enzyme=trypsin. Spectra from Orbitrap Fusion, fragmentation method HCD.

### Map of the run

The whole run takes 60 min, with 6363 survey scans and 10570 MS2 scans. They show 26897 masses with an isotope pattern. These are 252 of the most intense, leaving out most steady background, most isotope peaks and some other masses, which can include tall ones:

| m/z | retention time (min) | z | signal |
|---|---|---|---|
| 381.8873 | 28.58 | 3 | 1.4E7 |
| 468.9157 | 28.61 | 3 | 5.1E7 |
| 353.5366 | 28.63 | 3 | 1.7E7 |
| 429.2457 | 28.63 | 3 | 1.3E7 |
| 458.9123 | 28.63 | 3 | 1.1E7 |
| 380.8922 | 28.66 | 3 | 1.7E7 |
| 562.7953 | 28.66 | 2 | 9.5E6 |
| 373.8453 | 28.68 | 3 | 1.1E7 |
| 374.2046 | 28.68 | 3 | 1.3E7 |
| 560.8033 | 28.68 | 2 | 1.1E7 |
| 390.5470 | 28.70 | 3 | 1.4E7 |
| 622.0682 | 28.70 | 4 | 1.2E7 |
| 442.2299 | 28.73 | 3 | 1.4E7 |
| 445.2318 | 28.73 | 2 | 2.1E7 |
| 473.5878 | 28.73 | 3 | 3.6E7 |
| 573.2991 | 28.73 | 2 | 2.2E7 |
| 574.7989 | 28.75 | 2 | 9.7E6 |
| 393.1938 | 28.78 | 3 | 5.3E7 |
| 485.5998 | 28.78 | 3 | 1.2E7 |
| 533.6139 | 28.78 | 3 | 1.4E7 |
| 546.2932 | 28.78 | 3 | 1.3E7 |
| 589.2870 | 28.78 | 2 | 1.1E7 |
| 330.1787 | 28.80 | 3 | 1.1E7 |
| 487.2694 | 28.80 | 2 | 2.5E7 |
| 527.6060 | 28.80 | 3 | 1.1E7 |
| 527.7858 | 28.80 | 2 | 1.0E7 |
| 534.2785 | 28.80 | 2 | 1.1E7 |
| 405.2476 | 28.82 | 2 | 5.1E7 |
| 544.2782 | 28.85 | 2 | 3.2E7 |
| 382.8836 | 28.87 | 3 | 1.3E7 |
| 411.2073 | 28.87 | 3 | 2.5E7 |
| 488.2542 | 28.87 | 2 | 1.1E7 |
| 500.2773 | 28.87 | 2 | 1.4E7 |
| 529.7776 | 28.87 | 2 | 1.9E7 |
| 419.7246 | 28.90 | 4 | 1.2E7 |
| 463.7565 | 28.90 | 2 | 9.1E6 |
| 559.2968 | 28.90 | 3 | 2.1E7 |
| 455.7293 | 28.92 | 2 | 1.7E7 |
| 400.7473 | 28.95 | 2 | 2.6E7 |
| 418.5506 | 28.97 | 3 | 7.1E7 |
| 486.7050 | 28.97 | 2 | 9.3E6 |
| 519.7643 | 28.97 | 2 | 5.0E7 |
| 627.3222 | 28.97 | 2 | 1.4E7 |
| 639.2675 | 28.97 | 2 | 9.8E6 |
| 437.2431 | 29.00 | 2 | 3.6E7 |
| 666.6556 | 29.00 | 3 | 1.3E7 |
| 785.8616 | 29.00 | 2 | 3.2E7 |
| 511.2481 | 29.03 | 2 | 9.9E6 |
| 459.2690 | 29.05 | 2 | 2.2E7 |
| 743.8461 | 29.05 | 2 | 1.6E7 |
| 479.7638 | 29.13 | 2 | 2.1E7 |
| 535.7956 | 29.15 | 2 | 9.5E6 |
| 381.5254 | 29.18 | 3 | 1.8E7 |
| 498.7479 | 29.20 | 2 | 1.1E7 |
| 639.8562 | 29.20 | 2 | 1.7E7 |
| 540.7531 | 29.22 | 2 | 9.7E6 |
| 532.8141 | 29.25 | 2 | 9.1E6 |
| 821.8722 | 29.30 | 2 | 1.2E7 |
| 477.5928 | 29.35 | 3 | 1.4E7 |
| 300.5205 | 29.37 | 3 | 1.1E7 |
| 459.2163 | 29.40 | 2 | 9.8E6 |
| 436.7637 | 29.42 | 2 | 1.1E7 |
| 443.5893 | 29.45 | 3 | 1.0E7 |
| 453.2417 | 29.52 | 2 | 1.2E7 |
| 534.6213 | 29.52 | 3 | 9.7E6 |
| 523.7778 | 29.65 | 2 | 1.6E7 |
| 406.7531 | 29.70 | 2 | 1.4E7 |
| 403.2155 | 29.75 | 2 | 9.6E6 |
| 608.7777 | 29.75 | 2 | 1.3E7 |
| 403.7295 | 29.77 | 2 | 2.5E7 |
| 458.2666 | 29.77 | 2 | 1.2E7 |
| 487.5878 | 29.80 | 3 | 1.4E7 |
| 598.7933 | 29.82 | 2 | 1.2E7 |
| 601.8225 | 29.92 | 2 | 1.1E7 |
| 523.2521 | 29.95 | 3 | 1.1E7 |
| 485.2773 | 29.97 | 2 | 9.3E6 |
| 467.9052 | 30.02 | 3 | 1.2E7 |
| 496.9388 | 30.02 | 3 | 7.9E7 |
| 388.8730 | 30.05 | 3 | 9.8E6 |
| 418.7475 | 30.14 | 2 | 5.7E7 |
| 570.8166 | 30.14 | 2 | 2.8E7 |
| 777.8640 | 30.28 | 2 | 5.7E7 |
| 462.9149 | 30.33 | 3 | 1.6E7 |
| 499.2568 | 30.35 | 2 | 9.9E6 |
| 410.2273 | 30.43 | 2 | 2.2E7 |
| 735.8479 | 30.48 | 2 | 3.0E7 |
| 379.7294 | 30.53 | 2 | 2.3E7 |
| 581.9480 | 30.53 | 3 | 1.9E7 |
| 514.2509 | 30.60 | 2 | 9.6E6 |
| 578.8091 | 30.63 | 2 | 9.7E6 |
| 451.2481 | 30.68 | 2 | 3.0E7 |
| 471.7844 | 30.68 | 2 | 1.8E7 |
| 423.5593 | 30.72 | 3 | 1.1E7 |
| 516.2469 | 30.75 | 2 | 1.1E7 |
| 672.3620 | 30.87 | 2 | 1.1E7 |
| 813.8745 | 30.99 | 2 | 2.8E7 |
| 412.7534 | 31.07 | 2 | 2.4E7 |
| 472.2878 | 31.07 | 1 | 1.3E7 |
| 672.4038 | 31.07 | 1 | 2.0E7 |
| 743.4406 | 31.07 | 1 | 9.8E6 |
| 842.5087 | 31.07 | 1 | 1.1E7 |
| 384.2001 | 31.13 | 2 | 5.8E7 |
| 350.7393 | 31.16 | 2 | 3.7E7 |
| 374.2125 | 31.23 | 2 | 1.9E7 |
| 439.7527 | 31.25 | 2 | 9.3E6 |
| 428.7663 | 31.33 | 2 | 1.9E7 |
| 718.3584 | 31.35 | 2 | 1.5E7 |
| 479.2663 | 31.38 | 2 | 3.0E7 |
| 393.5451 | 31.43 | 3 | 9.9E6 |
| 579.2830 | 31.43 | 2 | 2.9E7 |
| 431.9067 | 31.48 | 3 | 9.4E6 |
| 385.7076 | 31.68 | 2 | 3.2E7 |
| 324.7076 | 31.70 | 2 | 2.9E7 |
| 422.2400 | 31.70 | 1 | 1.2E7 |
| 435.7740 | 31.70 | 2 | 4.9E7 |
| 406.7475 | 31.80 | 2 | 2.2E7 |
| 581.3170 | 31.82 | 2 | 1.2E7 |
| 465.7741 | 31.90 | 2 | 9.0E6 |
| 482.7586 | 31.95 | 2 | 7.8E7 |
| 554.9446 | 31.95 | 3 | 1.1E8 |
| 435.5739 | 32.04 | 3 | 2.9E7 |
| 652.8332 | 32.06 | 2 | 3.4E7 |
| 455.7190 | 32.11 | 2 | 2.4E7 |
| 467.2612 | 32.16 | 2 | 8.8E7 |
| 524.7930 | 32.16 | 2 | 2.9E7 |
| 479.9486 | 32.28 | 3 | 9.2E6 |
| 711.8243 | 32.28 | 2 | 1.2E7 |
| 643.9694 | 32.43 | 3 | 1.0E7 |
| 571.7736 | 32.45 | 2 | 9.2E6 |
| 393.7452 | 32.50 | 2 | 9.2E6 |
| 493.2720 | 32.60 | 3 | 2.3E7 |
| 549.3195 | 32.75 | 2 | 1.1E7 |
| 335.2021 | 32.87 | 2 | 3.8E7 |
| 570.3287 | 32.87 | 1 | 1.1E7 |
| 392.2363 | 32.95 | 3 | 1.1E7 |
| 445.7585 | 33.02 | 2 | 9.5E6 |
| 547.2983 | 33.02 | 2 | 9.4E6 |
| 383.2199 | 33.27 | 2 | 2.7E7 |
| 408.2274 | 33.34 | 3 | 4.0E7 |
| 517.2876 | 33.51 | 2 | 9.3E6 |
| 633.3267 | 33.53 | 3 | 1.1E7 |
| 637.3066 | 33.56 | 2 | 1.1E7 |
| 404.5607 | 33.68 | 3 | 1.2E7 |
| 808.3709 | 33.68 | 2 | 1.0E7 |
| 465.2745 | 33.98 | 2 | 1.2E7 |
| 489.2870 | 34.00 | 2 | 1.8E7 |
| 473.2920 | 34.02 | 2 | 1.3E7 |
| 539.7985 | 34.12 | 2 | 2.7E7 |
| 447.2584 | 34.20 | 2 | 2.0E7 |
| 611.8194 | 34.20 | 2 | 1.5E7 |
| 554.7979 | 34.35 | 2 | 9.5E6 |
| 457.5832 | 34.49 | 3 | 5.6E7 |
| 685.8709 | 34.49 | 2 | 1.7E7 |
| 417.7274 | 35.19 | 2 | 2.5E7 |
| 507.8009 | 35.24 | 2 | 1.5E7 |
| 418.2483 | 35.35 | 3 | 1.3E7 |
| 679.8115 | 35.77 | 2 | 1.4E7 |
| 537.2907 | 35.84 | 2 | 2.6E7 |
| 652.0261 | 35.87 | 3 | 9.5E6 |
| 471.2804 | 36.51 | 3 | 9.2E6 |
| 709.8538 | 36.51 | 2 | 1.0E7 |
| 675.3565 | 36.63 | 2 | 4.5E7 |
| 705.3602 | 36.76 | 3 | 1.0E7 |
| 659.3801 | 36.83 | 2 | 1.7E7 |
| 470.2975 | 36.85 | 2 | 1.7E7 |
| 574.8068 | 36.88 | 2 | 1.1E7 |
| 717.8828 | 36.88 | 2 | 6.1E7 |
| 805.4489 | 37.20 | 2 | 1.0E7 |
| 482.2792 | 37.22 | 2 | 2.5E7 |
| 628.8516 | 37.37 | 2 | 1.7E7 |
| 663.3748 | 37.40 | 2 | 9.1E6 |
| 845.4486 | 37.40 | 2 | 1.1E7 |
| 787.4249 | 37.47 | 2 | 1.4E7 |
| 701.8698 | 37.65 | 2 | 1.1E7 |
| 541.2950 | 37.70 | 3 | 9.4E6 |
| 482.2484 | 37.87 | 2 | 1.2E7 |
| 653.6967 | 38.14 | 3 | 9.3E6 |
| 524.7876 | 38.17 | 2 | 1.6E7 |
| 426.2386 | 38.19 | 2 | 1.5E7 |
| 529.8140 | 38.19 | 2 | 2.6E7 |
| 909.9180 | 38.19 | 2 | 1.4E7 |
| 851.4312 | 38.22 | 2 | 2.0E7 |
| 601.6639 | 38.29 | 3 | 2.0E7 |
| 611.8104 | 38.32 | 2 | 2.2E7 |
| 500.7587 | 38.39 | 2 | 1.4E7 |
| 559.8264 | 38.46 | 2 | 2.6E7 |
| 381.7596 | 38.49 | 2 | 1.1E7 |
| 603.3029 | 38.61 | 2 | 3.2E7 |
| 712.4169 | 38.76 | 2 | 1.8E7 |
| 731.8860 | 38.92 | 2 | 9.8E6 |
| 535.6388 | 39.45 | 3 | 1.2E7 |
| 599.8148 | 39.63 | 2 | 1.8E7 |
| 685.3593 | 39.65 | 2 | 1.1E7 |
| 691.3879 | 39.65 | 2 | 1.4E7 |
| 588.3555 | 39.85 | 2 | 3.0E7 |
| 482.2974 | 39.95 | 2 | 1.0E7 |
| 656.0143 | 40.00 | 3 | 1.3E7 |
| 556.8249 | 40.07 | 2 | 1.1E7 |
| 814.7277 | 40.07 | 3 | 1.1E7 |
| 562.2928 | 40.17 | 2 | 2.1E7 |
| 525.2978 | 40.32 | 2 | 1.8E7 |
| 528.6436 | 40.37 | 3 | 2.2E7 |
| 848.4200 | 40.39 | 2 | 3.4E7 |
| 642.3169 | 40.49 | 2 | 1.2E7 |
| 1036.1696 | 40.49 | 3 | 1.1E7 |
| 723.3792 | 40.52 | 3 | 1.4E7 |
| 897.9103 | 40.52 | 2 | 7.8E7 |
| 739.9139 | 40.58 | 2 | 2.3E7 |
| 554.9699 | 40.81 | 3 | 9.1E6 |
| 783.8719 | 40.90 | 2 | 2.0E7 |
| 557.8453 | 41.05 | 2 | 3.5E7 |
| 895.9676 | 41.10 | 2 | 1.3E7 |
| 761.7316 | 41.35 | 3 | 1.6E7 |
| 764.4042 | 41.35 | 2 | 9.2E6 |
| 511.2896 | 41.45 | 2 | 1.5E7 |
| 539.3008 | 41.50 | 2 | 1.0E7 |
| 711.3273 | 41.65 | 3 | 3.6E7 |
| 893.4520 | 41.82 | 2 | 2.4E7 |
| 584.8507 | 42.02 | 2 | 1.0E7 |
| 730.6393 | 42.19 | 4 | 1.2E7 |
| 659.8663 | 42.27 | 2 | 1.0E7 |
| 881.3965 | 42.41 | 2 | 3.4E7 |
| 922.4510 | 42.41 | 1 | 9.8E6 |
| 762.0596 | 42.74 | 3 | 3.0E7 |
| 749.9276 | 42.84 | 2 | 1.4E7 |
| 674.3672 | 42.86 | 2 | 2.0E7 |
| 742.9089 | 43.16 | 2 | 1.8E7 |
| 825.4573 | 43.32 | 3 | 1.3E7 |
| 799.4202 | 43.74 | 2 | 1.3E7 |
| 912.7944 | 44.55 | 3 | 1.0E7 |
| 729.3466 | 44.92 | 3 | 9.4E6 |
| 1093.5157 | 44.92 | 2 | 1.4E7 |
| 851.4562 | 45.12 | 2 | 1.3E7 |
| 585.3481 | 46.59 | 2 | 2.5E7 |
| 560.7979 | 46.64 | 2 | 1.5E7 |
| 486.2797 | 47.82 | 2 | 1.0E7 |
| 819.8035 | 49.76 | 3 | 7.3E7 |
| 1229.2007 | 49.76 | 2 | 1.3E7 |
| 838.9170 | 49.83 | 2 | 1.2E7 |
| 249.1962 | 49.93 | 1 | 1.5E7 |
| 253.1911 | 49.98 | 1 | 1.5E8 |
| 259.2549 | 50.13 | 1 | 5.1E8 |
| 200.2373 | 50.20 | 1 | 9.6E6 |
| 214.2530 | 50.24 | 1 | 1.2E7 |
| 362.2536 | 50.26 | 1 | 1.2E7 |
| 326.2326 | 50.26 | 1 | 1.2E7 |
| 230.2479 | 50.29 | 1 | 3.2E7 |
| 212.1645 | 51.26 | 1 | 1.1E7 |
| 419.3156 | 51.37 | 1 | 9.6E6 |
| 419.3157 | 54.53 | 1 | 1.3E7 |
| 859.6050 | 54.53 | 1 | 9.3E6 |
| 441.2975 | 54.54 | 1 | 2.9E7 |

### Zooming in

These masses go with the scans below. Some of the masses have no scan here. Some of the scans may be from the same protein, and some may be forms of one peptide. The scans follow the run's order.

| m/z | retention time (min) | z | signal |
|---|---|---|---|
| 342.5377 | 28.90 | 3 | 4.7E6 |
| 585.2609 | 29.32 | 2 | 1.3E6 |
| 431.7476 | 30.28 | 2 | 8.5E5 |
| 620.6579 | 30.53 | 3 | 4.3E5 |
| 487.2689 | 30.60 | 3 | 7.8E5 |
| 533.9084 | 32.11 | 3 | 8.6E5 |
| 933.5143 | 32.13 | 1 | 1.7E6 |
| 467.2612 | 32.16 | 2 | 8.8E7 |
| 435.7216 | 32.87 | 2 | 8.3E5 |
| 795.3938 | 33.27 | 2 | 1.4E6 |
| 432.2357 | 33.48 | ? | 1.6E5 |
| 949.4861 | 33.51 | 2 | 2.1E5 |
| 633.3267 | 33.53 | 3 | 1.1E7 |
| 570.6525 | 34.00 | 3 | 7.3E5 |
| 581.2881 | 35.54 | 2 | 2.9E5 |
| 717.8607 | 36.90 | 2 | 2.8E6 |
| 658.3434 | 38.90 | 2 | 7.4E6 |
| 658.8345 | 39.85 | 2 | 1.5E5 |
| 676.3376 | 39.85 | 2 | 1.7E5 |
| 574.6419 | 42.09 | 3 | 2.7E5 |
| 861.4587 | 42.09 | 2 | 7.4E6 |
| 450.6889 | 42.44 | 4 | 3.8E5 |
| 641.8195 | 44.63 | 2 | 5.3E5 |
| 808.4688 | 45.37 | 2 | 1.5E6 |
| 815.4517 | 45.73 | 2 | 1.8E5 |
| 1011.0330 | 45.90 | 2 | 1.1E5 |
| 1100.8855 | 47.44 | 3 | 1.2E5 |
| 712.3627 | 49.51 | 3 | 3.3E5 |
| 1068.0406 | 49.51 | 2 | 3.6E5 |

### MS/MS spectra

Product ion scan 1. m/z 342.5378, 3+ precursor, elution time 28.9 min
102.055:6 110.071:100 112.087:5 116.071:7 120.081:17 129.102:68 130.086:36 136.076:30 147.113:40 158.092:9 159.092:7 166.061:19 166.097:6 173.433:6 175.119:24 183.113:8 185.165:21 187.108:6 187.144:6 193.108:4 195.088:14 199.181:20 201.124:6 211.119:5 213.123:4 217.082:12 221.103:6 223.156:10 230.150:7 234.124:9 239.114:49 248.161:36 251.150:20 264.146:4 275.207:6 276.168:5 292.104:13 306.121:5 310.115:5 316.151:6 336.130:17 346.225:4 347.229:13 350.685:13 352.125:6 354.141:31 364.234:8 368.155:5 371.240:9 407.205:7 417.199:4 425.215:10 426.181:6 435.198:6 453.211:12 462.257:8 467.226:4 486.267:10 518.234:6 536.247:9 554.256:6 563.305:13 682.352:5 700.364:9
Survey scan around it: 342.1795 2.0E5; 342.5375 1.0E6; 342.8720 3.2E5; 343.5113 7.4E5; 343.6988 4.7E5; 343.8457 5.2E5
Fragment ions: no assignments
Assignment: not identified

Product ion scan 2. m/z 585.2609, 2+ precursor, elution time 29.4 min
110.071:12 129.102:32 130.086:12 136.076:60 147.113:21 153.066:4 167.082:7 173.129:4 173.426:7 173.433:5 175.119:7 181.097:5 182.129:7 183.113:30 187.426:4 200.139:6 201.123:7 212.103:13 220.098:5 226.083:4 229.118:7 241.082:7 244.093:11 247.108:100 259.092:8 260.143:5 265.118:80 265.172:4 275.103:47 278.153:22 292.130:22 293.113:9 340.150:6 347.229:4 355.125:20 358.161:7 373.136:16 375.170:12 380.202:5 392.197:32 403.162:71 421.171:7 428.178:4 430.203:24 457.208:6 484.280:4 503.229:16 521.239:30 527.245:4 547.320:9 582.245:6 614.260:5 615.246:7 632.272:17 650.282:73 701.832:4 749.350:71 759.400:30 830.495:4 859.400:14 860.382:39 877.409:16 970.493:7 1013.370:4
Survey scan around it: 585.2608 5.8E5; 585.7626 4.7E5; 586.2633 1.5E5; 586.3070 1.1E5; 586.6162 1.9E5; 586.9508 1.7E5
Fragment ions: 147.11 y1; 278.15 y2; 392.20 y3; 521.24 y4; 650.28 y5; 749.35 y6; 877.41 y7; 293.11 b2; 421.17 b3; 129.10 y1-18; 130.09 y1-17; 260.14 y2-18; 375.17 y3-17; 503.23 y4-18; 632.27 y5-18; 859.40 y7-18; 860.38 y7-17; 430.20 y7-18^2; 275.10 b2-18; 403.16 b3-18; 265.12 a2; 201.12 int(VE-28); 226.08 int(EN-18); 229.12 int(VE); 241.08 int(EE-18); 244.09 int(EN); 259.09 int(EE); 292.13 int(YQ); 340.15 int(VEE-18); 355.13 int(EEN-18); 358.16 int(VEE); 373.14 int(EEN); 136.08 immonium Y
Assignment: EYQVEENMK - 99%
Source protein: Probable voltage-gated potassium channel subunit beta (BVRB_2g045440, A0A0J8BDJ6)

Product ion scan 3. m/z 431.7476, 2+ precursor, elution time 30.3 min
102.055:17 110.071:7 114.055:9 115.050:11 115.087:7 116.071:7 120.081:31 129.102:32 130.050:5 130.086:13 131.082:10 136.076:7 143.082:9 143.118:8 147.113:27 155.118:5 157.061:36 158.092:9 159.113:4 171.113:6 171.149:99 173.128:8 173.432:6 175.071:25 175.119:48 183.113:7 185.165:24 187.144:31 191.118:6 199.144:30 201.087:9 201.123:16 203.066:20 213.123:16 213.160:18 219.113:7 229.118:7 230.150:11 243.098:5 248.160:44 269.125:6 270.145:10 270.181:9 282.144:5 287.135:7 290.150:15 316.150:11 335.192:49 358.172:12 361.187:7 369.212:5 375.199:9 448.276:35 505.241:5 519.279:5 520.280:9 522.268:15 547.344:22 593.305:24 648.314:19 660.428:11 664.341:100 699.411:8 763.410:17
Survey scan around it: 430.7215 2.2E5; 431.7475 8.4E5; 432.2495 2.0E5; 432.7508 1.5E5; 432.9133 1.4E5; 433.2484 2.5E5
Fragment ions: 147.11 y1; 248.16 y2; 335.19 y3; 448.28 y4; 547.34 y5; 660.43 y6; 203.07 b2; 316.15 b3; 129.10 y1-18; 130.09 y1-17; 230.15 y2-18; 175.07 a2
Assignment: SDLVISTK - 85%; alternatively SDIVISTK - 10%
Source protein: Probable voltage-gated potassium channel subunit beta (BVRB_2g045440, A0A0J8BDJ6)
Probable co-eluting peptide: VVAAFAER (2+, m/z 431.74): 175.12 y1; 199.14 b2; 270.18 b3; 375.20 y3; 522.27 y4; 593.31 y5; 664.34 y6; 763.41 y7

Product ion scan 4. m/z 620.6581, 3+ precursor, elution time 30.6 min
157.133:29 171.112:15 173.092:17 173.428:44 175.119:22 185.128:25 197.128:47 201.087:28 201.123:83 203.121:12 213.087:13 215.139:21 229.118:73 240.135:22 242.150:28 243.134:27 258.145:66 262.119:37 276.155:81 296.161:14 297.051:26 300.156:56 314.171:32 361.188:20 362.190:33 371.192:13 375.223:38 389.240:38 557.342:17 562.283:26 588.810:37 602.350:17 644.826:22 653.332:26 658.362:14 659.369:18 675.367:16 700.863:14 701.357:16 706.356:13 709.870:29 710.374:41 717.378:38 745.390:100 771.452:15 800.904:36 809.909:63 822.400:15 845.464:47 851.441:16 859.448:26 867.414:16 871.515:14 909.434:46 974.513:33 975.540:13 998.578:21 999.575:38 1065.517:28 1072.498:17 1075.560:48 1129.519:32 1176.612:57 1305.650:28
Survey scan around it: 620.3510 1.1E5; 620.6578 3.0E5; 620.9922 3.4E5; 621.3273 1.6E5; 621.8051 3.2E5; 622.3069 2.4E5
Fragment ions: 276.16 y2; 375.22 y3; 602.35 y5; 717.38 y6; 845.46 y7; 974.51 y8; 1075.56 y9; 1176.61 y10; 588.81 y10^2; 1305.65 y11; 653.33 y11^2; 709.87 y12^2; 745.39 y13^2; 809.91 y14^2; 859.45 y15^2; 242.15 b3; 371.19 b4; 258.15 y2-18; 700.86 y12-18^2; 701.36 y12-17^2; 800.90 y14-18^2; 157.13 int(AL-28); 171.11 int(AV); 173.09 int(EA-28); 185.13 int(AL); 201.09 int(EA); 201.12 int(VE-28); 215.14 int(LE-28); 229.12 int(VE); 243.13 int(LE); 296.16 int(EAL-18); 300.16 int(AVE); 314.17 int(EAL); 710.37 y12^2 iso1
Assignment: AAVEALETTEKDQVVEK - 99%
Source protein: transketolase (BVRB_3g055740, A0A0J8FJ23)

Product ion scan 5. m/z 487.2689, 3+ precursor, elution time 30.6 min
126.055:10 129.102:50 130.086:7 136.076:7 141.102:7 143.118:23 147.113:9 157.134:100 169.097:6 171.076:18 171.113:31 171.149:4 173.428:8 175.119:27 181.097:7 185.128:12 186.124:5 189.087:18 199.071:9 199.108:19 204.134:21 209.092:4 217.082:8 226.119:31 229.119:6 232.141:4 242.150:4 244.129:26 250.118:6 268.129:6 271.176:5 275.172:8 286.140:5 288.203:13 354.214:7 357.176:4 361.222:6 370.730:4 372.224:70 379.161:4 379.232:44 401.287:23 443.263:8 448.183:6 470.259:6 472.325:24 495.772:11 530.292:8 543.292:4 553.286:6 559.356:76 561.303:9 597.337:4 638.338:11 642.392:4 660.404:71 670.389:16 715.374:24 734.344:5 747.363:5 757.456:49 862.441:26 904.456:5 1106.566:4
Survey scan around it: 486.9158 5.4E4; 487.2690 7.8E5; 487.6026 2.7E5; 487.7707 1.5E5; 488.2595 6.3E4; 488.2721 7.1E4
Fragment ions: 147.11 y1; 204.13 y2; 275.17 y3; 372.22 y4; 443.26 y5; 530.29 y6; 715.37 y8; 862.44 y9; 495.77 y10^2; 553.29 y11^2; 638.34 y13^2; 185.13 b2; 242.15 b3; 470.26 b5; 129.10 y1-18; 130.09 y1-17; 186.12 y2-18; 354.21 y4-18; 157.13 a2; 226.12 int(PAG); 286.14 int(GID)
Assignment: AIGIDKFGQSAPAGK - 99%
Source protein: transketolase (BVRB_3g055740, A0A0J8FJ23)

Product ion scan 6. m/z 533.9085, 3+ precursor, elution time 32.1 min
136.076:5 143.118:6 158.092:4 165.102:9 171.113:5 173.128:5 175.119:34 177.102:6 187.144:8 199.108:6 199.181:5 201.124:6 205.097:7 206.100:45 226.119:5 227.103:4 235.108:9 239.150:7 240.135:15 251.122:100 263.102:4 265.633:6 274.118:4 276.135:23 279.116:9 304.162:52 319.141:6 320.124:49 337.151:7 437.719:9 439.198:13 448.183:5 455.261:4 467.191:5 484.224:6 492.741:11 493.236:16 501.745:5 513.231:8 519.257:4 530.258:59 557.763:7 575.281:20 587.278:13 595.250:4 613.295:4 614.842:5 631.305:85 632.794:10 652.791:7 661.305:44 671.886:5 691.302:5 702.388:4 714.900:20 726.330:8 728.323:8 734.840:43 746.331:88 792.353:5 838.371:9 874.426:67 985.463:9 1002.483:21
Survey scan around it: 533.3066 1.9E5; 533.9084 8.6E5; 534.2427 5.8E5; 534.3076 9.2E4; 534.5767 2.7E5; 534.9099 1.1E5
Fragment ions: 175.12 y1; 304.16 y2; 530.26 y4; 265.63 y4^2; 631.31 y5; 746.33 y6; 874.43 y7; 437.72 y7^2; 1002.48 y8; 501.75 y8^2; 575.28 y9^2; 632.79 y10^2; 661.31 y11^2; 734.84 y12^2; 279.12 b2; 158.09 y1-17; 513.23 y4-17; 613.30 y5-18; 728.32 y6-18; 985.46 y8-17; 492.74 y8-18^2; 493.24 y8-17^2; 652.79 y11-17^2; 726.33 y12-17^2; 251.12 a2; 171.11 int(TP-28); 177.10 int(FG-28); 199.11 int(TP); 205.10 int(FG); 227.10 int(PE); 235.11 int(DF-28); 263.10 int(DF); 276.14 int(FQ); 320.12 int(FGD); 448.18 int(GDFQ); 467.19 int(FGDF); 519.26 int(DFQK)
Assignment: MFGDFQKDTPEER - 99%
Source protein: transketolase (BVRB_3g055740, A0A0J8FJ23)

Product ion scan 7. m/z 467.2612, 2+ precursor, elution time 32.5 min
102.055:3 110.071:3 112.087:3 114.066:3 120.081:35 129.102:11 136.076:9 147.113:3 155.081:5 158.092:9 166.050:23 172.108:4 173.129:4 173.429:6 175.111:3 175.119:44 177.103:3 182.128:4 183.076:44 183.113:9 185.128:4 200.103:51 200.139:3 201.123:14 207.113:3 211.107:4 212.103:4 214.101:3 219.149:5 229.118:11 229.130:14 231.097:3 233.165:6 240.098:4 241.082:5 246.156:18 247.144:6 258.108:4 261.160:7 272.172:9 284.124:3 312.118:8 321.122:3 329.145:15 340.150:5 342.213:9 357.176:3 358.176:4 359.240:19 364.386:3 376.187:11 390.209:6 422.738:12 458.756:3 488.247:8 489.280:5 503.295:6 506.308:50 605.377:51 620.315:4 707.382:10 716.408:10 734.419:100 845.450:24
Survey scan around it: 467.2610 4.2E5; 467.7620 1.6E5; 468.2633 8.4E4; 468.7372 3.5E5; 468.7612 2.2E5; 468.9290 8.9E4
Fragment ions: 175.12 y1; 246.16 y2; 359.24 y3; 506.31 y4; 605.38 y5; 734.42 y6; 200.10 b2; 329.15 b3; 158.09 y1-17; 229.13 y2-17; 342.21 y3-17; 489.28 y4-17; 716.41 y6-18; 845.45 y7-17; 422.74 y7-18^2; 183.08 b2-17; 312.12 b3-17; 172.11 a2; 185.13 int(LA); 201.12 int(EV-28); 211.11 int(EV-18); 219.15 int(VF-28); 229.12 int(EV); 233.17 int(FL-28); 240.10 int(QE-18); 247.14 int(VF); 258.11 int(QE); 261.16 int(FL); 357.18 int(QEV); 358.18 int(EVF-18); 376.19 int(EVF); 102.06 immonium E; 112.09 immonium R-17; 120.08 immonium F
Assignment: AQEVFLAR - 99%
Source protein: Fructose-bisphosphate aldolase (BVRB_4g091040, A0A0J8CFW1)

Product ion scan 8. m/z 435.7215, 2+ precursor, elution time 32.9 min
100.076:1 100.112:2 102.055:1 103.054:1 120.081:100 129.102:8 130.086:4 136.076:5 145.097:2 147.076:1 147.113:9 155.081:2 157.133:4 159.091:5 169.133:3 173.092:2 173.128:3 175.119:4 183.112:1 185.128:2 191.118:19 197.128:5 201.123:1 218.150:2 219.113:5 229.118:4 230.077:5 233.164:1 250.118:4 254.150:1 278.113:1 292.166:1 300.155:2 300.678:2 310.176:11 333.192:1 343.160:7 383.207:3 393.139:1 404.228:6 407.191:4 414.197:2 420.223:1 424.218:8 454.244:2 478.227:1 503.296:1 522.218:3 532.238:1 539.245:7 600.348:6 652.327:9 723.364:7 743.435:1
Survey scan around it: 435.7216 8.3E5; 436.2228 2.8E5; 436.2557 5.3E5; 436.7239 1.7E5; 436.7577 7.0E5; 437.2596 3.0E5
Fragment ions: 147.11 y1; 310.18 y2; 424.22 y3; 539.25 y4; 652.33 y5; 723.36 y6; 219.11 b2; 129.10 y1-18; 130.09 y1-17; 292.17 y2-18; 407.19 y3-17; 522.22 y4-17; 191.12 a2; 157.13 int(AL-28); 185.13 int(AL); 201.12 int(LD-28); 229.12 int(LD); 230.08 int(DN); 250.12 int(NY-28); 278.11 int(NY); 300.16 int(ALD); 343.16 int(LDN); 393.14 int(DNY); 414.20 int(ALDN); 120.08 immonium F; 136.08 immonium Y
Assignment: FALDNYK - 98%
Source protein: Probable voltage-gated potassium channel subunit beta (BVRB_2g045440, A0A0J8BDJ6)

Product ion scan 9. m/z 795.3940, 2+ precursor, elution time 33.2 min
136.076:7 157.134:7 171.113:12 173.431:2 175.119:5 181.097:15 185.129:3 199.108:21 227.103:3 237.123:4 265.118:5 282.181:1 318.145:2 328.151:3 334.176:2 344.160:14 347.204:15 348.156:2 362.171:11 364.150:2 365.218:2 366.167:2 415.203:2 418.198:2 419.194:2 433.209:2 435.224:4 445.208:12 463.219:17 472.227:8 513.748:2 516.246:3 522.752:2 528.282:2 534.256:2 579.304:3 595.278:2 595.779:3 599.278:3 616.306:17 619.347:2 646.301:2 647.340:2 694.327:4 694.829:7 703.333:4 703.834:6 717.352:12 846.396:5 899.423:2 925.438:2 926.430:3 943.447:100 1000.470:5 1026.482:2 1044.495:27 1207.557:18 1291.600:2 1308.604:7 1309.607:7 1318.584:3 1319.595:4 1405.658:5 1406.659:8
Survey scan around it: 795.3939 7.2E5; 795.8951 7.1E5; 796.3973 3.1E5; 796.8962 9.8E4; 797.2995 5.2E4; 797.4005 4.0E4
Fragment ions: 175.12 y1; 347.20 y3; 616.31 y6; 717.35 y7; 846.40 y8; 943.45 y9; 472.23 y9^2; 1044.50 y10; 522.75 y10^2; 1207.56 y11; 1308.60 y12; 1405.66 y13; 703.33 y13^2; 185.13 b2; 282.18 b3; 647.34 b6; 445.21 y4-17; 599.28 y6-17; 925.44 y9-18; 463.22 y9-18^2; 1026.48 y10-18; 513.75 y10-18^2; 595.28 y11-18^2; 694.33 y13-18^2; 365.22 b4-18; 528.28 b5-18; 157.13 a2; 619.35 a6; 171.11 int(PT-28); 181.10 int(PT-18); 199.11 int(PT); 227.10 int(PE); 237.12 int(TY-28); 265.12 int(TY); 328.15 int(TPE); 344.16 int(PTY-18); 348.16 int(TYT-18); 362.17 int(PTY); 366.17 int(TYT); 136.08 immonium Y; 694.83 y13-18^2 iso1; 703.83 y13^2 iso1; 1309.61 y12 iso1
Assignment: ALPTYTPETPGDATR - 99%
Source protein: transketolase (BVRB_3g055740, A0A0J8FJ23)

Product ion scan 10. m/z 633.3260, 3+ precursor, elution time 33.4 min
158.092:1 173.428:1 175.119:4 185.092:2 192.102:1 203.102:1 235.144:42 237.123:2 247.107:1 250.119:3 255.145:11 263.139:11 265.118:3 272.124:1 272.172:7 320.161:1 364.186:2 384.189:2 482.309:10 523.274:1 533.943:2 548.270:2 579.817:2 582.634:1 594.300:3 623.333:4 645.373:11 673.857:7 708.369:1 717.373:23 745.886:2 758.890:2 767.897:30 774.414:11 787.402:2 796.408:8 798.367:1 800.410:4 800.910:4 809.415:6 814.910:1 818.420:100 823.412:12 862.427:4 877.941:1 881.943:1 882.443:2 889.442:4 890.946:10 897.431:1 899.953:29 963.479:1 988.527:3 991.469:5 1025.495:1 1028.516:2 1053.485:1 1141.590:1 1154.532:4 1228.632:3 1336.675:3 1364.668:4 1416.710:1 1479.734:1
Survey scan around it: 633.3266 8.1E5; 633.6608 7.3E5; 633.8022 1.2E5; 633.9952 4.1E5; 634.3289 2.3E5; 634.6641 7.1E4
Fragment ions: 175.12 y1; 272.17 y2; 482.31 y4; 645.37 y5; 774.41 y6; 889.44 y7; 523.27 y8^2; 579.82 y9^2; 623.33 y10^2; 673.86 y11^2; 717.37 y12^2; 767.90 y13^2; 818.42 y14^2; 899.95 y15^2; 263.14 b2; 364.19 b3; 862.43 b15^2; 158.09 y1-17; 255.15 y2-17; 1028.52 y8-17; 1141.59 y9-17; 1228.63 y10-17; 1416.71 y12-17; 708.37 y12-18^2; 758.89 y13-18^2; 809.42 y14-18^2; 890.95 y15-18^2; 235.14 a2; 185.09 int(TT-18); 203.10 int(TT); 237.12 int(YT-28); 247.11 int(YT-18); 265.12 int(YT)
Assignment: VYTTSTSLRDEYPIPR - 99%
Source protein: Uncharacterized protein (BVRB_008230, A0A0J8B2U8)

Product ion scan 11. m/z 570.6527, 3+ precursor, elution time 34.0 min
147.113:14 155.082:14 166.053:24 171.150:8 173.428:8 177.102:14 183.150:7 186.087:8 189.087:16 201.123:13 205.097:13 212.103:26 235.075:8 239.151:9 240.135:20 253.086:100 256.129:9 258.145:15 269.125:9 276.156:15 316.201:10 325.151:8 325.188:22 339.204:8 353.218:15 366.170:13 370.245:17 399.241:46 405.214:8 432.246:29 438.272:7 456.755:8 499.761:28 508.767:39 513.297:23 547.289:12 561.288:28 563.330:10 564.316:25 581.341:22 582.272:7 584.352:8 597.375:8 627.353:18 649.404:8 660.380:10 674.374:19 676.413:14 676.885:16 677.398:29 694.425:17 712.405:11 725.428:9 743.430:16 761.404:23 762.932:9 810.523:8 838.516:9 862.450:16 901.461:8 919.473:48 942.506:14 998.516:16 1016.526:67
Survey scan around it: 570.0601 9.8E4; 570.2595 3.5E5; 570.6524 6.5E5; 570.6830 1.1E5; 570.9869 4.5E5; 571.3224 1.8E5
Fragment ions: 147.11 y1; 276.16 y2; 432.25 y4; 561.29 y5; 674.37 y6; 761.40 y7; 862.45 y8; 919.47 y9; 1016.53 y10; 508.77 y10^2; 370.25 b3; 581.34 b5; 694.43 b6; 258.15 y2-18; 901.46 y9-18; 998.52 y10-18; 499.76 y10-18^2; 239.15 b2-18; 240.14 b2-17; 353.22 b3-17; 563.33 b5-18; 564.32 b5-17; 676.41 b6-18; 677.40 b6-17; 339.20 b6-17^2; 155.08 int(PG); 189.09 int(TS); 201.12 int(SI); 212.10 int(PN); 256.13 int(PGT); 325.19 int(LPN); 438.27 int(LPNL)
Assignment: QKLPNLPGTSIEGVEK - 99%
Source protein: transketolase (BVRB_3g055740, A0A0J8FJ23)

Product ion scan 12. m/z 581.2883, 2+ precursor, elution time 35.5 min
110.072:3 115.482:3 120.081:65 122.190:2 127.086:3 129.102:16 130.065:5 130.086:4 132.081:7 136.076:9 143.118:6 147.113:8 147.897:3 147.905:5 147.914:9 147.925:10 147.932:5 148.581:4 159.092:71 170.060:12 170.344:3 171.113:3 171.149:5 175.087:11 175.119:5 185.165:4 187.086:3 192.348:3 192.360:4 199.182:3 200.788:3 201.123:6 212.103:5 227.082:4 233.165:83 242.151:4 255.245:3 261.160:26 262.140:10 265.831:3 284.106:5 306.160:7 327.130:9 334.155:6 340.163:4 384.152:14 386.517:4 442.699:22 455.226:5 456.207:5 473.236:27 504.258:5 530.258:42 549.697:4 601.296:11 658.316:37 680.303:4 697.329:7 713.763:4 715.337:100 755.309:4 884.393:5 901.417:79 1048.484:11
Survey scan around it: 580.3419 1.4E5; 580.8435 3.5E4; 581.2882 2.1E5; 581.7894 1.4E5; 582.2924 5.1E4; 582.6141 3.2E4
Fragment ions: 147.11 y1; 262.14 y2; 473.24 y4; 530.26 y5; 601.30 y6; 658.32 y7; 715.34 y8; 901.42 y9; 1048.48 y10; 261.16 b2; 504.26 b4; 129.10 y1-18; 130.09 y1-17; 455.23 y4-18; 456.21 y4-17; 697.33 y8-18; 884.39 y9-17; 442.70 y9-17^2; 233.17 a2; 212.10 int(PN); 306.16 int(FW-28); 327.13 int(PND); 334.16 int(FW); 340.16 int(AGPN); 384.15 int(GPND); 120.08 immonium F; 159.09 immonium W
Assignment: IFWGGAGPNDK - 99%
Source protein: Probable voltage-gated potassium channel subunit beta (BVRB_2g045440, A0A0J8BDJ6)

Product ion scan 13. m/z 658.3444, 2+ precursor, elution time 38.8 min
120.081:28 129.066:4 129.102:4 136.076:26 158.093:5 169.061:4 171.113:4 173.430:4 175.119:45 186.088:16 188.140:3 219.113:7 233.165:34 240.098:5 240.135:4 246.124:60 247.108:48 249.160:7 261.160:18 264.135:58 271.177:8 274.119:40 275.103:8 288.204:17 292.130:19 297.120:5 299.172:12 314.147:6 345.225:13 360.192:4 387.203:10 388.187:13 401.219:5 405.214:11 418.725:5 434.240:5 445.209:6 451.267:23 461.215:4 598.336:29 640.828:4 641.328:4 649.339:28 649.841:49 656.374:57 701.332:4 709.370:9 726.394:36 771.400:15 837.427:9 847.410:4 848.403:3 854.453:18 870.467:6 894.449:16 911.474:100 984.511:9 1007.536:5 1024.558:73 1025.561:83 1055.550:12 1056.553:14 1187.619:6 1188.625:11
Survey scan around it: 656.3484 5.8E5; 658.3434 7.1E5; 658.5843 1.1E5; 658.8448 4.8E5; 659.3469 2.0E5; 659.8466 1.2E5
Fragment ions: 175.12 y1; 288.20 y2; 451.27 y3; 598.34 y4; 726.39 y5; 854.45 y6; 911.47 y7; 1024.56 y8; 1187.62 y9; 292.13 b2; 405.21 b3; 158.09 y1-17; 271.18 y2-17; 434.24 y3-17; 709.37 y5-17; 837.43 y6-17; 894.45 y7-17; 1007.54 y8-17; 274.12 b2-18; 275.10 b2-17; 387.20 b3-18; 388.19 b3-17; 445.21 b4-17; 701.33 b6-17; 847.41 b7-18; 848.40 b7-17; 264.14 a2; 649.34 precursor-18^2; 171.11 int(LG); 186.09 int(GQ); 299.17 int(LGQ); 314.15 int(GQQ); 461.22 int(GQQF); 120.08 immonium F; 136.08 immonium Y; 1025.56 y8 iso1
Assignment: QYLGQQFYLR - 99%
Source protein: Uncharacterized protein (BVRB_008230, A0A0J8B2U8)

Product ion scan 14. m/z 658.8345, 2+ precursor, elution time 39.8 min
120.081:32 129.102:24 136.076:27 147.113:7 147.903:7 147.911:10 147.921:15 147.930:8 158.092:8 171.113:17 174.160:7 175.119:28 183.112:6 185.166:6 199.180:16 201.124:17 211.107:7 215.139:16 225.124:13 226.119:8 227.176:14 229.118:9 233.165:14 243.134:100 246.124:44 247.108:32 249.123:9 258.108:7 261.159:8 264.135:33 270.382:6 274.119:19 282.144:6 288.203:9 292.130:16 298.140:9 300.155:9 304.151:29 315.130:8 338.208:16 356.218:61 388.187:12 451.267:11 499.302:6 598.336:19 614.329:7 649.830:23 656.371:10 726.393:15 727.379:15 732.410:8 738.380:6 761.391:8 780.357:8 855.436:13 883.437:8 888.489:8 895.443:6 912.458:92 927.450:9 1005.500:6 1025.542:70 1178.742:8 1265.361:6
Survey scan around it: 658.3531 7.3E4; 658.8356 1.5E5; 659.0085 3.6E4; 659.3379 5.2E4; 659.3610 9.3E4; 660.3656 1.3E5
Relative to scan 13, the neutral mass is about 0.98 Da heavier. Shared peaks include that scan's b2, y1, y2, y3 and y4. Moved by the same mass: that scan's y5 to 727.38, y6 to 855.44, y7 to 912.46, y8 to 1025.54.
Fragment ions: 175.12 y1; 288.20 y2; 451.27 y3; 598.34 y4; 727.38 y5; 855.44 y6; 912.46 y7; 1025.54 y8; 292.13 b2; 158.09 y1-17; 274.12 b2-18; 388.19 b3-17; 264.14 a2; 649.83 precursor-18^2; 315.13 int(GQQ(deam)); 120.08 immonium F; 136.08 immonium Y
Assignment: QYLGQQ(deam)FYLR - 60%; alternatively QYLGQ(deam)QFYLR - 40%
Source protein: Uncharacterized protein (BVRB_008230, A0A0J8B2U8)

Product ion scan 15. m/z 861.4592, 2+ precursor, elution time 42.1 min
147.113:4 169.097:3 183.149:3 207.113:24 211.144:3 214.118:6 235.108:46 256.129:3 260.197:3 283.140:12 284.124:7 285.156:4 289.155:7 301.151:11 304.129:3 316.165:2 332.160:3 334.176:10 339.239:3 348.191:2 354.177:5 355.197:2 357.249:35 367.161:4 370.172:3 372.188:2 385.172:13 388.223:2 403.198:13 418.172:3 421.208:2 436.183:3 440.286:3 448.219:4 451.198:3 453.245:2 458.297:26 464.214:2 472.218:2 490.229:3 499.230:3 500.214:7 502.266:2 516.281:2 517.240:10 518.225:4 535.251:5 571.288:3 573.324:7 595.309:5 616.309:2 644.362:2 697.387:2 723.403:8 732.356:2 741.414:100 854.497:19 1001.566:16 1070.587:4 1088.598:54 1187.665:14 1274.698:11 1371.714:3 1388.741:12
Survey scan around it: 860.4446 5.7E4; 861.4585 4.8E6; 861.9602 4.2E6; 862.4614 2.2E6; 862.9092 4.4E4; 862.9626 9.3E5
Fragment ions: 147.11 y1; 260.20 y2; 357.25 y3; 458.30 y4; 573.32 y5; 644.36 y6; 741.41 y7; 854.50 y8; 1001.57 y9; 1088.60 y10; 1187.67 y11; 1274.70 y12; 1388.74 y13; 235.11 b2; 334.18 b3; 448.22 b4; 535.25 b5; 339.24 y3-18; 440.29 y4-18; 723.40 y7-18; 1070.59 y10-18; 1371.71 y13-17; 316.17 b3-18; 517.24 b5-18; 518.23 b5-17; 616.31 b6-18; 207.11 a2; 169.10 int(PA); 183.15 int(IP-28); 211.14 int(IP); 214.12 int(VN); 283.14 int(VNS-18); 284.12 int(PAD); 285.16 int(AVN); 301.15 int(VNS); 348.19 int(SFI); 372.19 int(AVNS); 385.17 int(PADT); 421.21 int(SVSF); 595.31 int(PADTPL)
Assignment: YAVNSVSFIPADTPLK - 99%
Source protein: Uncharacterized protein (BVRB_008230, A0A0J8B2U8)

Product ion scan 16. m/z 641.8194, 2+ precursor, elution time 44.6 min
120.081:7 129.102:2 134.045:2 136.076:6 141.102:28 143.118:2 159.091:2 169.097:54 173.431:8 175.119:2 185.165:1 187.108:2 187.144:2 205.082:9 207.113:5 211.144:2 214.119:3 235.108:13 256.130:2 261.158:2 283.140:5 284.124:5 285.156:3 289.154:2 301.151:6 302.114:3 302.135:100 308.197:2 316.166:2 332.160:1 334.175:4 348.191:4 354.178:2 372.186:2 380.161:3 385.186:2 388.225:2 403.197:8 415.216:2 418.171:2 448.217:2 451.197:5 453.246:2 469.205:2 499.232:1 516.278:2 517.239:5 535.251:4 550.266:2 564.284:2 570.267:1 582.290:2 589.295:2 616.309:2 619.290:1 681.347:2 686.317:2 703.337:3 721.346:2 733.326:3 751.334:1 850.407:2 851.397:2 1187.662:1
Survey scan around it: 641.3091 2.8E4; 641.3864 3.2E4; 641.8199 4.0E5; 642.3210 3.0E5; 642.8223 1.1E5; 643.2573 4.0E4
Against scan 15, the neutral mass is about 439.28 Da lighter. Shared peaks include scan 15's b2, b3, b4 and b5. Shifted by that mass: scan 15's y5 to 134.05 (y1 here), y6 to 205.08 (y2 here), y7 to 302.14 (y3 here), y8 to 415.22 (y4 here).
Fragment ions: 134.05 y1; 205.08 y2; 302.14 y3; 415.22 y4; 235.11 b2; 334.18 b3; 448.22 b4; 535.25 b5; 721.35 b7; 284.12 y3-18; 316.17 b3-18; 517.24 b5-18; 616.31 b6-18; 703.34 b7-18; 850.41 b8-18; 851.40 b8-17; 207.11 a2; 141.10 int(PA-28); 169.10 int(PA); 187.11 int(SV); 211.14 int(IP); 214.12 int(VN); 261.16 int(FI); 283.14 int(VNS-18); 285.16 int(AVN); 301.15 int(VNS); 348.19 int(SFI); 372.19 int(AVNS); 120.08 immonium F; 136.08 immonium Y
Assignment: YAVNSVSFIPAD - 99%
Source protein: Uncharacterized protein (BVRB_008230, A0A0J8B2U8)

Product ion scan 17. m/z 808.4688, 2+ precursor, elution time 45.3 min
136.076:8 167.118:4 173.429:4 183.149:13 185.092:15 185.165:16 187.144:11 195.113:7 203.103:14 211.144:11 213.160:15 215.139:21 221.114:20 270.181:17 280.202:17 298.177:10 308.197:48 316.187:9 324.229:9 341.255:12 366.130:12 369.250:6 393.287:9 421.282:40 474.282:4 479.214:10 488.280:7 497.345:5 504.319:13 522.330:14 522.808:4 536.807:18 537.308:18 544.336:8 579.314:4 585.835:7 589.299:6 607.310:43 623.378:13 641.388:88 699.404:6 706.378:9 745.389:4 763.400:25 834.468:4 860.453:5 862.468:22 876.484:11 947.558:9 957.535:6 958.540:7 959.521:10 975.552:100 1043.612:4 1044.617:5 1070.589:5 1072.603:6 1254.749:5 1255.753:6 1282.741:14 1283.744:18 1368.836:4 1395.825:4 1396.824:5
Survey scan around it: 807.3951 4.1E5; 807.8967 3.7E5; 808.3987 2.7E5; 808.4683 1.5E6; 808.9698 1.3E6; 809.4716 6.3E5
Fragment ions: 221.11 y2; 544.34 y5; 641.39 y6; 213.16 b2; 270.18 b3; 369.25 b4; 497.35 b5; 699.40 b7; 862.47 b8; 975.55 b9; 488.28 b9^2; 1072.60 b10; 536.81 b10^2; 1282.74 b12; 1395.83 b13; 203.10 y2-18; 316.19 y3-18; 623.38 y6-18; 957.54 b9-18; 185.17 a2; 341.26 a4; 834.47 a8; 947.56 a9; 1044.62 a10; 1254.75 a12; 167.12 int(PP-28); 183.15 int(LP-28); 187.14 int(LT-28); 195.11 int(PP); 211.14 int(LP); 215.14 int(LT); 308.20 int(LPP); 324.23 int(PIL); 366.13 int(SDY); 421.28 int(LPPI); 479.21 int(SDYL); 522.33 int(PPILT); 136.08 immonium Y; 537.31 b10^2 iso1; 958.54 b9-18 iso1; 1255.75 a12 iso1; 1283.74 b12 iso1; 1396.82 b13 iso1
Assignment: VLGVKSDYLPPILTT - 99%
Source protein: Phospholipase D C-terminal domain-containing protein (BVRB_6g156010, A0A0J8E2N1)

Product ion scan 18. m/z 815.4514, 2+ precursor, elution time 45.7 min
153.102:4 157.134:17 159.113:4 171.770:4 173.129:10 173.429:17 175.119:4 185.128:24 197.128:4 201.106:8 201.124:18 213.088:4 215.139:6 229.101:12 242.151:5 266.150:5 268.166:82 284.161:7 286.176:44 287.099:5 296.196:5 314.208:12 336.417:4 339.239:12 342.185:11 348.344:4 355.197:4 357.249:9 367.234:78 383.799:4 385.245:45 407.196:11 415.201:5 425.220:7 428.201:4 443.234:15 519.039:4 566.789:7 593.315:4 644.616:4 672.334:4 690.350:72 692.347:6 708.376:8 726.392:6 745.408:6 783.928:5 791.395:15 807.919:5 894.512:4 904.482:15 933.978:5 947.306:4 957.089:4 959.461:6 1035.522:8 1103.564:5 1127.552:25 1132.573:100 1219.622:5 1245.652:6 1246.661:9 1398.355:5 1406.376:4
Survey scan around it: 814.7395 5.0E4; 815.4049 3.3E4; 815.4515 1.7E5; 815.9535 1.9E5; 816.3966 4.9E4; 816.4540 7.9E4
Fragment ions: 407.20 y3; 690.35 y6; 791.40 y7; 904.48 y8; 1035.52 y9; 1132.57 y10; 566.79 y10^2; 1245.65 y11; 185.13 b2; 286.18 b3; 385.25 b4; 672.33 y6-18; 268.17 b3-18; 367.23 b4-18; 157.13 a2; 357.25 a4; 173.13 int(TV-28); 197.13 int(IT-18); 201.11 int(PM-28); 201.12 int(TV); 215.14 int(IT); 229.10 int(PM); 266.15 int(PSV-18); 284.16 int(PSV); 296.20 int(ITV-18); 314.21 int(ITV); 342.19 int(IPM); 415.20 int(PSVM); 443.23 int(PMLT)
Assignment: AITVIPMLTPSVMEK - 99%
Source protein: Probable voltage-gated potassium channel subunit beta (BVRB_2g045440, A0A0J8BDJ6)

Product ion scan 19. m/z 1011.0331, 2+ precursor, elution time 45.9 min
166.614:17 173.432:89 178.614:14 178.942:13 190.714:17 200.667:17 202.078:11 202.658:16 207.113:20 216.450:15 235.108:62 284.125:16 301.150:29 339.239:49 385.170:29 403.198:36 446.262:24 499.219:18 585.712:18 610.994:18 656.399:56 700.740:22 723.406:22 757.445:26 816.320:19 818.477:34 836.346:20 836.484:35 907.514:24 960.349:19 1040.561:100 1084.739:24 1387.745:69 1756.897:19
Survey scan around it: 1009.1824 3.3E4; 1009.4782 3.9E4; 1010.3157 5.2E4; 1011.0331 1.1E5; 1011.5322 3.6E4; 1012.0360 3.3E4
Against scan 15, the neutral mass is about 299.15 Da heavier. Shared peaks include scan 15's b2. Shifted by that mass: scan 15's y1 to 446.26 (y4 here), y3 to 656.40 (y6 here), y4 to 757.45 (y7 here), y7 to 1040.56 (y10 here), y10 to 1387.75 (y13 here).
Fragment ions: 446.26 y4; 656.40 y6; 757.45 y7; 1040.56 y10; 1387.75 y13; 235.11 b2; 207.11 a2; 284.13 int(PAD); 301.15 int(VNS); 339.24 int(PLK); 385.17 int(PADT)
Assignment: YAVNSVSFIPADTPLKLAD - 90%
Source protein: Uncharacterized protein (BVRB_008230, A0A0J8B2U8)

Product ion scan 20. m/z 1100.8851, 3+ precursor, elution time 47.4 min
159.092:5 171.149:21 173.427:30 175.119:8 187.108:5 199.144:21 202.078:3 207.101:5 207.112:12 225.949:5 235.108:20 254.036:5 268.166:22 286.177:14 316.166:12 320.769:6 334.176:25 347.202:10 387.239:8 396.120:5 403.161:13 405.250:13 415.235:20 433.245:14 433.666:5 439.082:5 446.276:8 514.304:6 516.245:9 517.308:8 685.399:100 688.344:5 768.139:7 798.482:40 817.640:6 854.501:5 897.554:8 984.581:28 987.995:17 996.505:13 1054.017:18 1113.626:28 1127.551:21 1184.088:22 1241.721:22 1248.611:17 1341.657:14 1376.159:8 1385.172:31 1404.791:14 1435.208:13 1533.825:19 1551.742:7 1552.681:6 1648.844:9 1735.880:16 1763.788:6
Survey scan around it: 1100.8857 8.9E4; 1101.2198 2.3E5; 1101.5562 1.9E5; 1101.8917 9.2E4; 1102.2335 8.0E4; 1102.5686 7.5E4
Fragment ions: 175.12 y1; 347.20 y3; 446.28 y4; 517.31 y5; 685.40 y7; 798.48 y8; 897.55 y9; 984.58 y10; 1113.63 y11; 1241.72 y12; 1404.79 y13; 1533.83 y14; 1648.84 y15; 1735.88 y16; 996.51 y18^2; 1054.02 y19^2; 1127.55 y20^2; 1184.09 y21^2; 1248.61 y22^2; 1341.66 y23^2; 1385.17 y24^2; 1551.74 y27^2; 199.14 b2; 286.18 b3; 433.25 b4; 988.00 y18-17^2; 1376.16 y24-18^2; 268.17 b3-18; 415.24 b4-18; 514.30 b5-18; 171.15 a2; 405.25 a4; 187.11 int(VS); 207.11 int(SF-28); 235.11 int(SF); 316.17 int(VSF-18); 334.18 int(VSF); 403.16 int(SWE); 516.25 int(SWEL); 159.09 immonium W
Assignment: VVSFVSWELFDQQSDEYKESVLPAAVTAR - 99%
Source protein: transketolase (BVRB_3g055740, A0A0J8FJ23)

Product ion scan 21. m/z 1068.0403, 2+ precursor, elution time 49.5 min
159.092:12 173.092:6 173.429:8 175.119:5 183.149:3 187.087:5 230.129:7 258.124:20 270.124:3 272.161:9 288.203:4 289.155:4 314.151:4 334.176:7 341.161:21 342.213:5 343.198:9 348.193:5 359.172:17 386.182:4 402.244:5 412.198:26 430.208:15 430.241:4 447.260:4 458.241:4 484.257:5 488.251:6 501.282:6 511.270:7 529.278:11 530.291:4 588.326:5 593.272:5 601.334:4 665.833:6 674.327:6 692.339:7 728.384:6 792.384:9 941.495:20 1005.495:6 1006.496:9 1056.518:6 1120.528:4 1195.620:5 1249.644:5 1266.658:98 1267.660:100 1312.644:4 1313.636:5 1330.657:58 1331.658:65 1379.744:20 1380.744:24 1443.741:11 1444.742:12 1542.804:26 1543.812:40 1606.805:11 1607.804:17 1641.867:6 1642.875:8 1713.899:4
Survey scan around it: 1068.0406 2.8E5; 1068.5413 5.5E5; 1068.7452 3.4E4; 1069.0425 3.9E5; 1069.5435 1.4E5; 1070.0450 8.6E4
Fragment ions: 175.12 y1; 288.20 y2; 402.24 y3; 588.33 y4; 792.38 y6; 1005.50 y8; 1120.53 y9; 1330.66 y11; 665.83 y11^2; 1443.74 y12; 1606.81 y13; 258.12 b2; 359.17 b3; 430.21 b4; 529.28 b5; 692.34 b6; 728.38 y6-64; 941.50 y8-64; 1056.52 y9-64; 1266.66 y11-64; 1312.64 y11-18; 1313.64 y11-17; 1379.74 y12-64; 1542.80 y13-64; 1641.87 y14-64; 341.16 b3-18; 412.20 b4-18; 511.27 b5-18; 674.33 b6-18; 230.13 a2; 501.28 a5; 272.16 int(TAV); 334.18 int(AVY); 447.26 int(AVYL); 458.24 int(WTAV); 159.09 immonium W; 1267.66 y11-64 iso1; 1331.66 y11 iso1; 1380.74 y12-64 iso1; 1444.74 y12 iso1; 1543.81 y13-64 iso1; 1607.80 y13 iso1; 1642.88 y14-64 iso1
Assignment: AWTAVYLPLDNVGM(ox)WNLR - 99%
Source protein: Uncharacterized protein (BVRB_008230, A0A0J8B2U8)

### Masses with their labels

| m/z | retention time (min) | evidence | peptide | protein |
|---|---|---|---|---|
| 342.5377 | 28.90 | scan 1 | no label | - |
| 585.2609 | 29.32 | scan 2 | EYQVEENMK | Probable voltage-gated potassium channel subunit beta (A0A0J8BDJ6) |
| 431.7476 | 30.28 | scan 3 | SDLVISTK | Probable voltage-gated potassium channel subunit beta (A0A0J8BDJ6) |
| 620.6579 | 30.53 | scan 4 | AAVEALETTEKDQVVEK | transketolase (A0A0J8FJ23) |
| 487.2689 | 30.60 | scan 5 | AIGIDKFGQSAPAGK | transketolase (A0A0J8FJ23) |
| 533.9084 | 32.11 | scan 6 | MFGDFQKDTPEER | transketolase (A0A0J8FJ23) |
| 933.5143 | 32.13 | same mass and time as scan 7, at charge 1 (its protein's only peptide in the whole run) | AQEVFLAR | Fructose-bisphosphate aldolase (A0A0J8CFW1) (rests on one peptide) |
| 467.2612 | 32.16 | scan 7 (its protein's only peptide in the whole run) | AQEVFLAR | Fructose-bisphosphate aldolase (A0A0J8CFW1) (rests on one peptide) |
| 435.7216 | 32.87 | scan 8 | FALDNYK | Probable voltage-gated potassium channel subunit beta (A0A0J8BDJ6) |
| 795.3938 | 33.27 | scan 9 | ALPTYTPETPGDATR | transketolase (A0A0J8FJ23) |
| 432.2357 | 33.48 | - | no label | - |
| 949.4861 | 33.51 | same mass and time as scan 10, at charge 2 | VYTTSTSLRDEYPIPR | Uncharacterized protein (A0A0J8B2U8) |
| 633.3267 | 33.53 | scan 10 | VYTTSTSLRDEYPIPR | Uncharacterized protein (A0A0J8B2U8) |
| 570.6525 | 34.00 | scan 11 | QKLPNLPGTSIEGVEK | transketolase (A0A0J8FJ23) |
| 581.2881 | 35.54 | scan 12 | IFWGGAGPNDK | Probable voltage-gated potassium channel subunit beta (A0A0J8BDJ6) |
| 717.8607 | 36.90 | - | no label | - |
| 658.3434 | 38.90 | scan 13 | QYLGQQFYLR | Uncharacterized protein (A0A0J8B2U8) |
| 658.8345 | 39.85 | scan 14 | QYLGQQ(deam)FYLR (site uncertain) | Uncharacterized protein (A0A0J8B2U8) |
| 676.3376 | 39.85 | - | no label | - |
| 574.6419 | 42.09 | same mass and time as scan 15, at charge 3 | YAVNSVSFIPADTPLK | Uncharacterized protein (A0A0J8B2U8) |
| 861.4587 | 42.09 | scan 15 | YAVNSVSFIPADTPLK | Uncharacterized protein (A0A0J8B2U8) |
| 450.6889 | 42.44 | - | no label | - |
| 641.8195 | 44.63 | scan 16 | YAVNSVSFIPAD | Uncharacterized protein (A0A0J8B2U8) |
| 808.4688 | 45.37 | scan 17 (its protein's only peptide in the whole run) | VLGVKSDYLPPILTT | Phospholipase D C-terminal domain-containing protein (A0A0J8E2N1) (rests on one peptide) |
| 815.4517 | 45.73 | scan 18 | AITVIPMLTPSVMEK | Probable voltage-gated potassium channel subunit beta (A0A0J8BDJ6) |
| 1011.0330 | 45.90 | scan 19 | YAVNSVSFIPADTPLKLAD | Uncharacterized protein (A0A0J8B2U8) |
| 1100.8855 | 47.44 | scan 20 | VVSFVSWELFDQQSDEYKESVLPAAVTAR | transketolase (A0A0J8FJ23) |
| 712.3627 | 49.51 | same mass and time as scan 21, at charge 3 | AWTAVYLPLDNVGM(ox)WNLR | Uncharacterized protein (A0A0J8B2U8) |
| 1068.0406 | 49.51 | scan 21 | AWTAVYLPLDNVGM(ox)WNLR | Uncharacterized protein (A0A0J8B2U8) |

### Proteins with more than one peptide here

- Scans 2, 3, 8, 12 and 18: 5 peptides of Probable voltage-gated potassium channel subunit beta (BVRB_2g045440, A0A0J8BDJ6). These scans cover residues 75-93, 230-236 and 289-312 of its 328 residues.
- Scans 4, 5, 6, 9, 11 and 20: 6 peptides of transketolase (BVRB_3g055740, A0A0J8FJ23). These scans cover residues 65-81, 418-432, 466-478, 597-612, 656-684 and 705-719 of its 739 residues.
- Scans 10, 13, 14, 15, 16, 19 and 21: 6 peptides of Uncharacterized protein (BVRB_008230, A0A0J8B2U8). These scans cover residues 362-380, 473-490 and 497-522 of its 539 residues.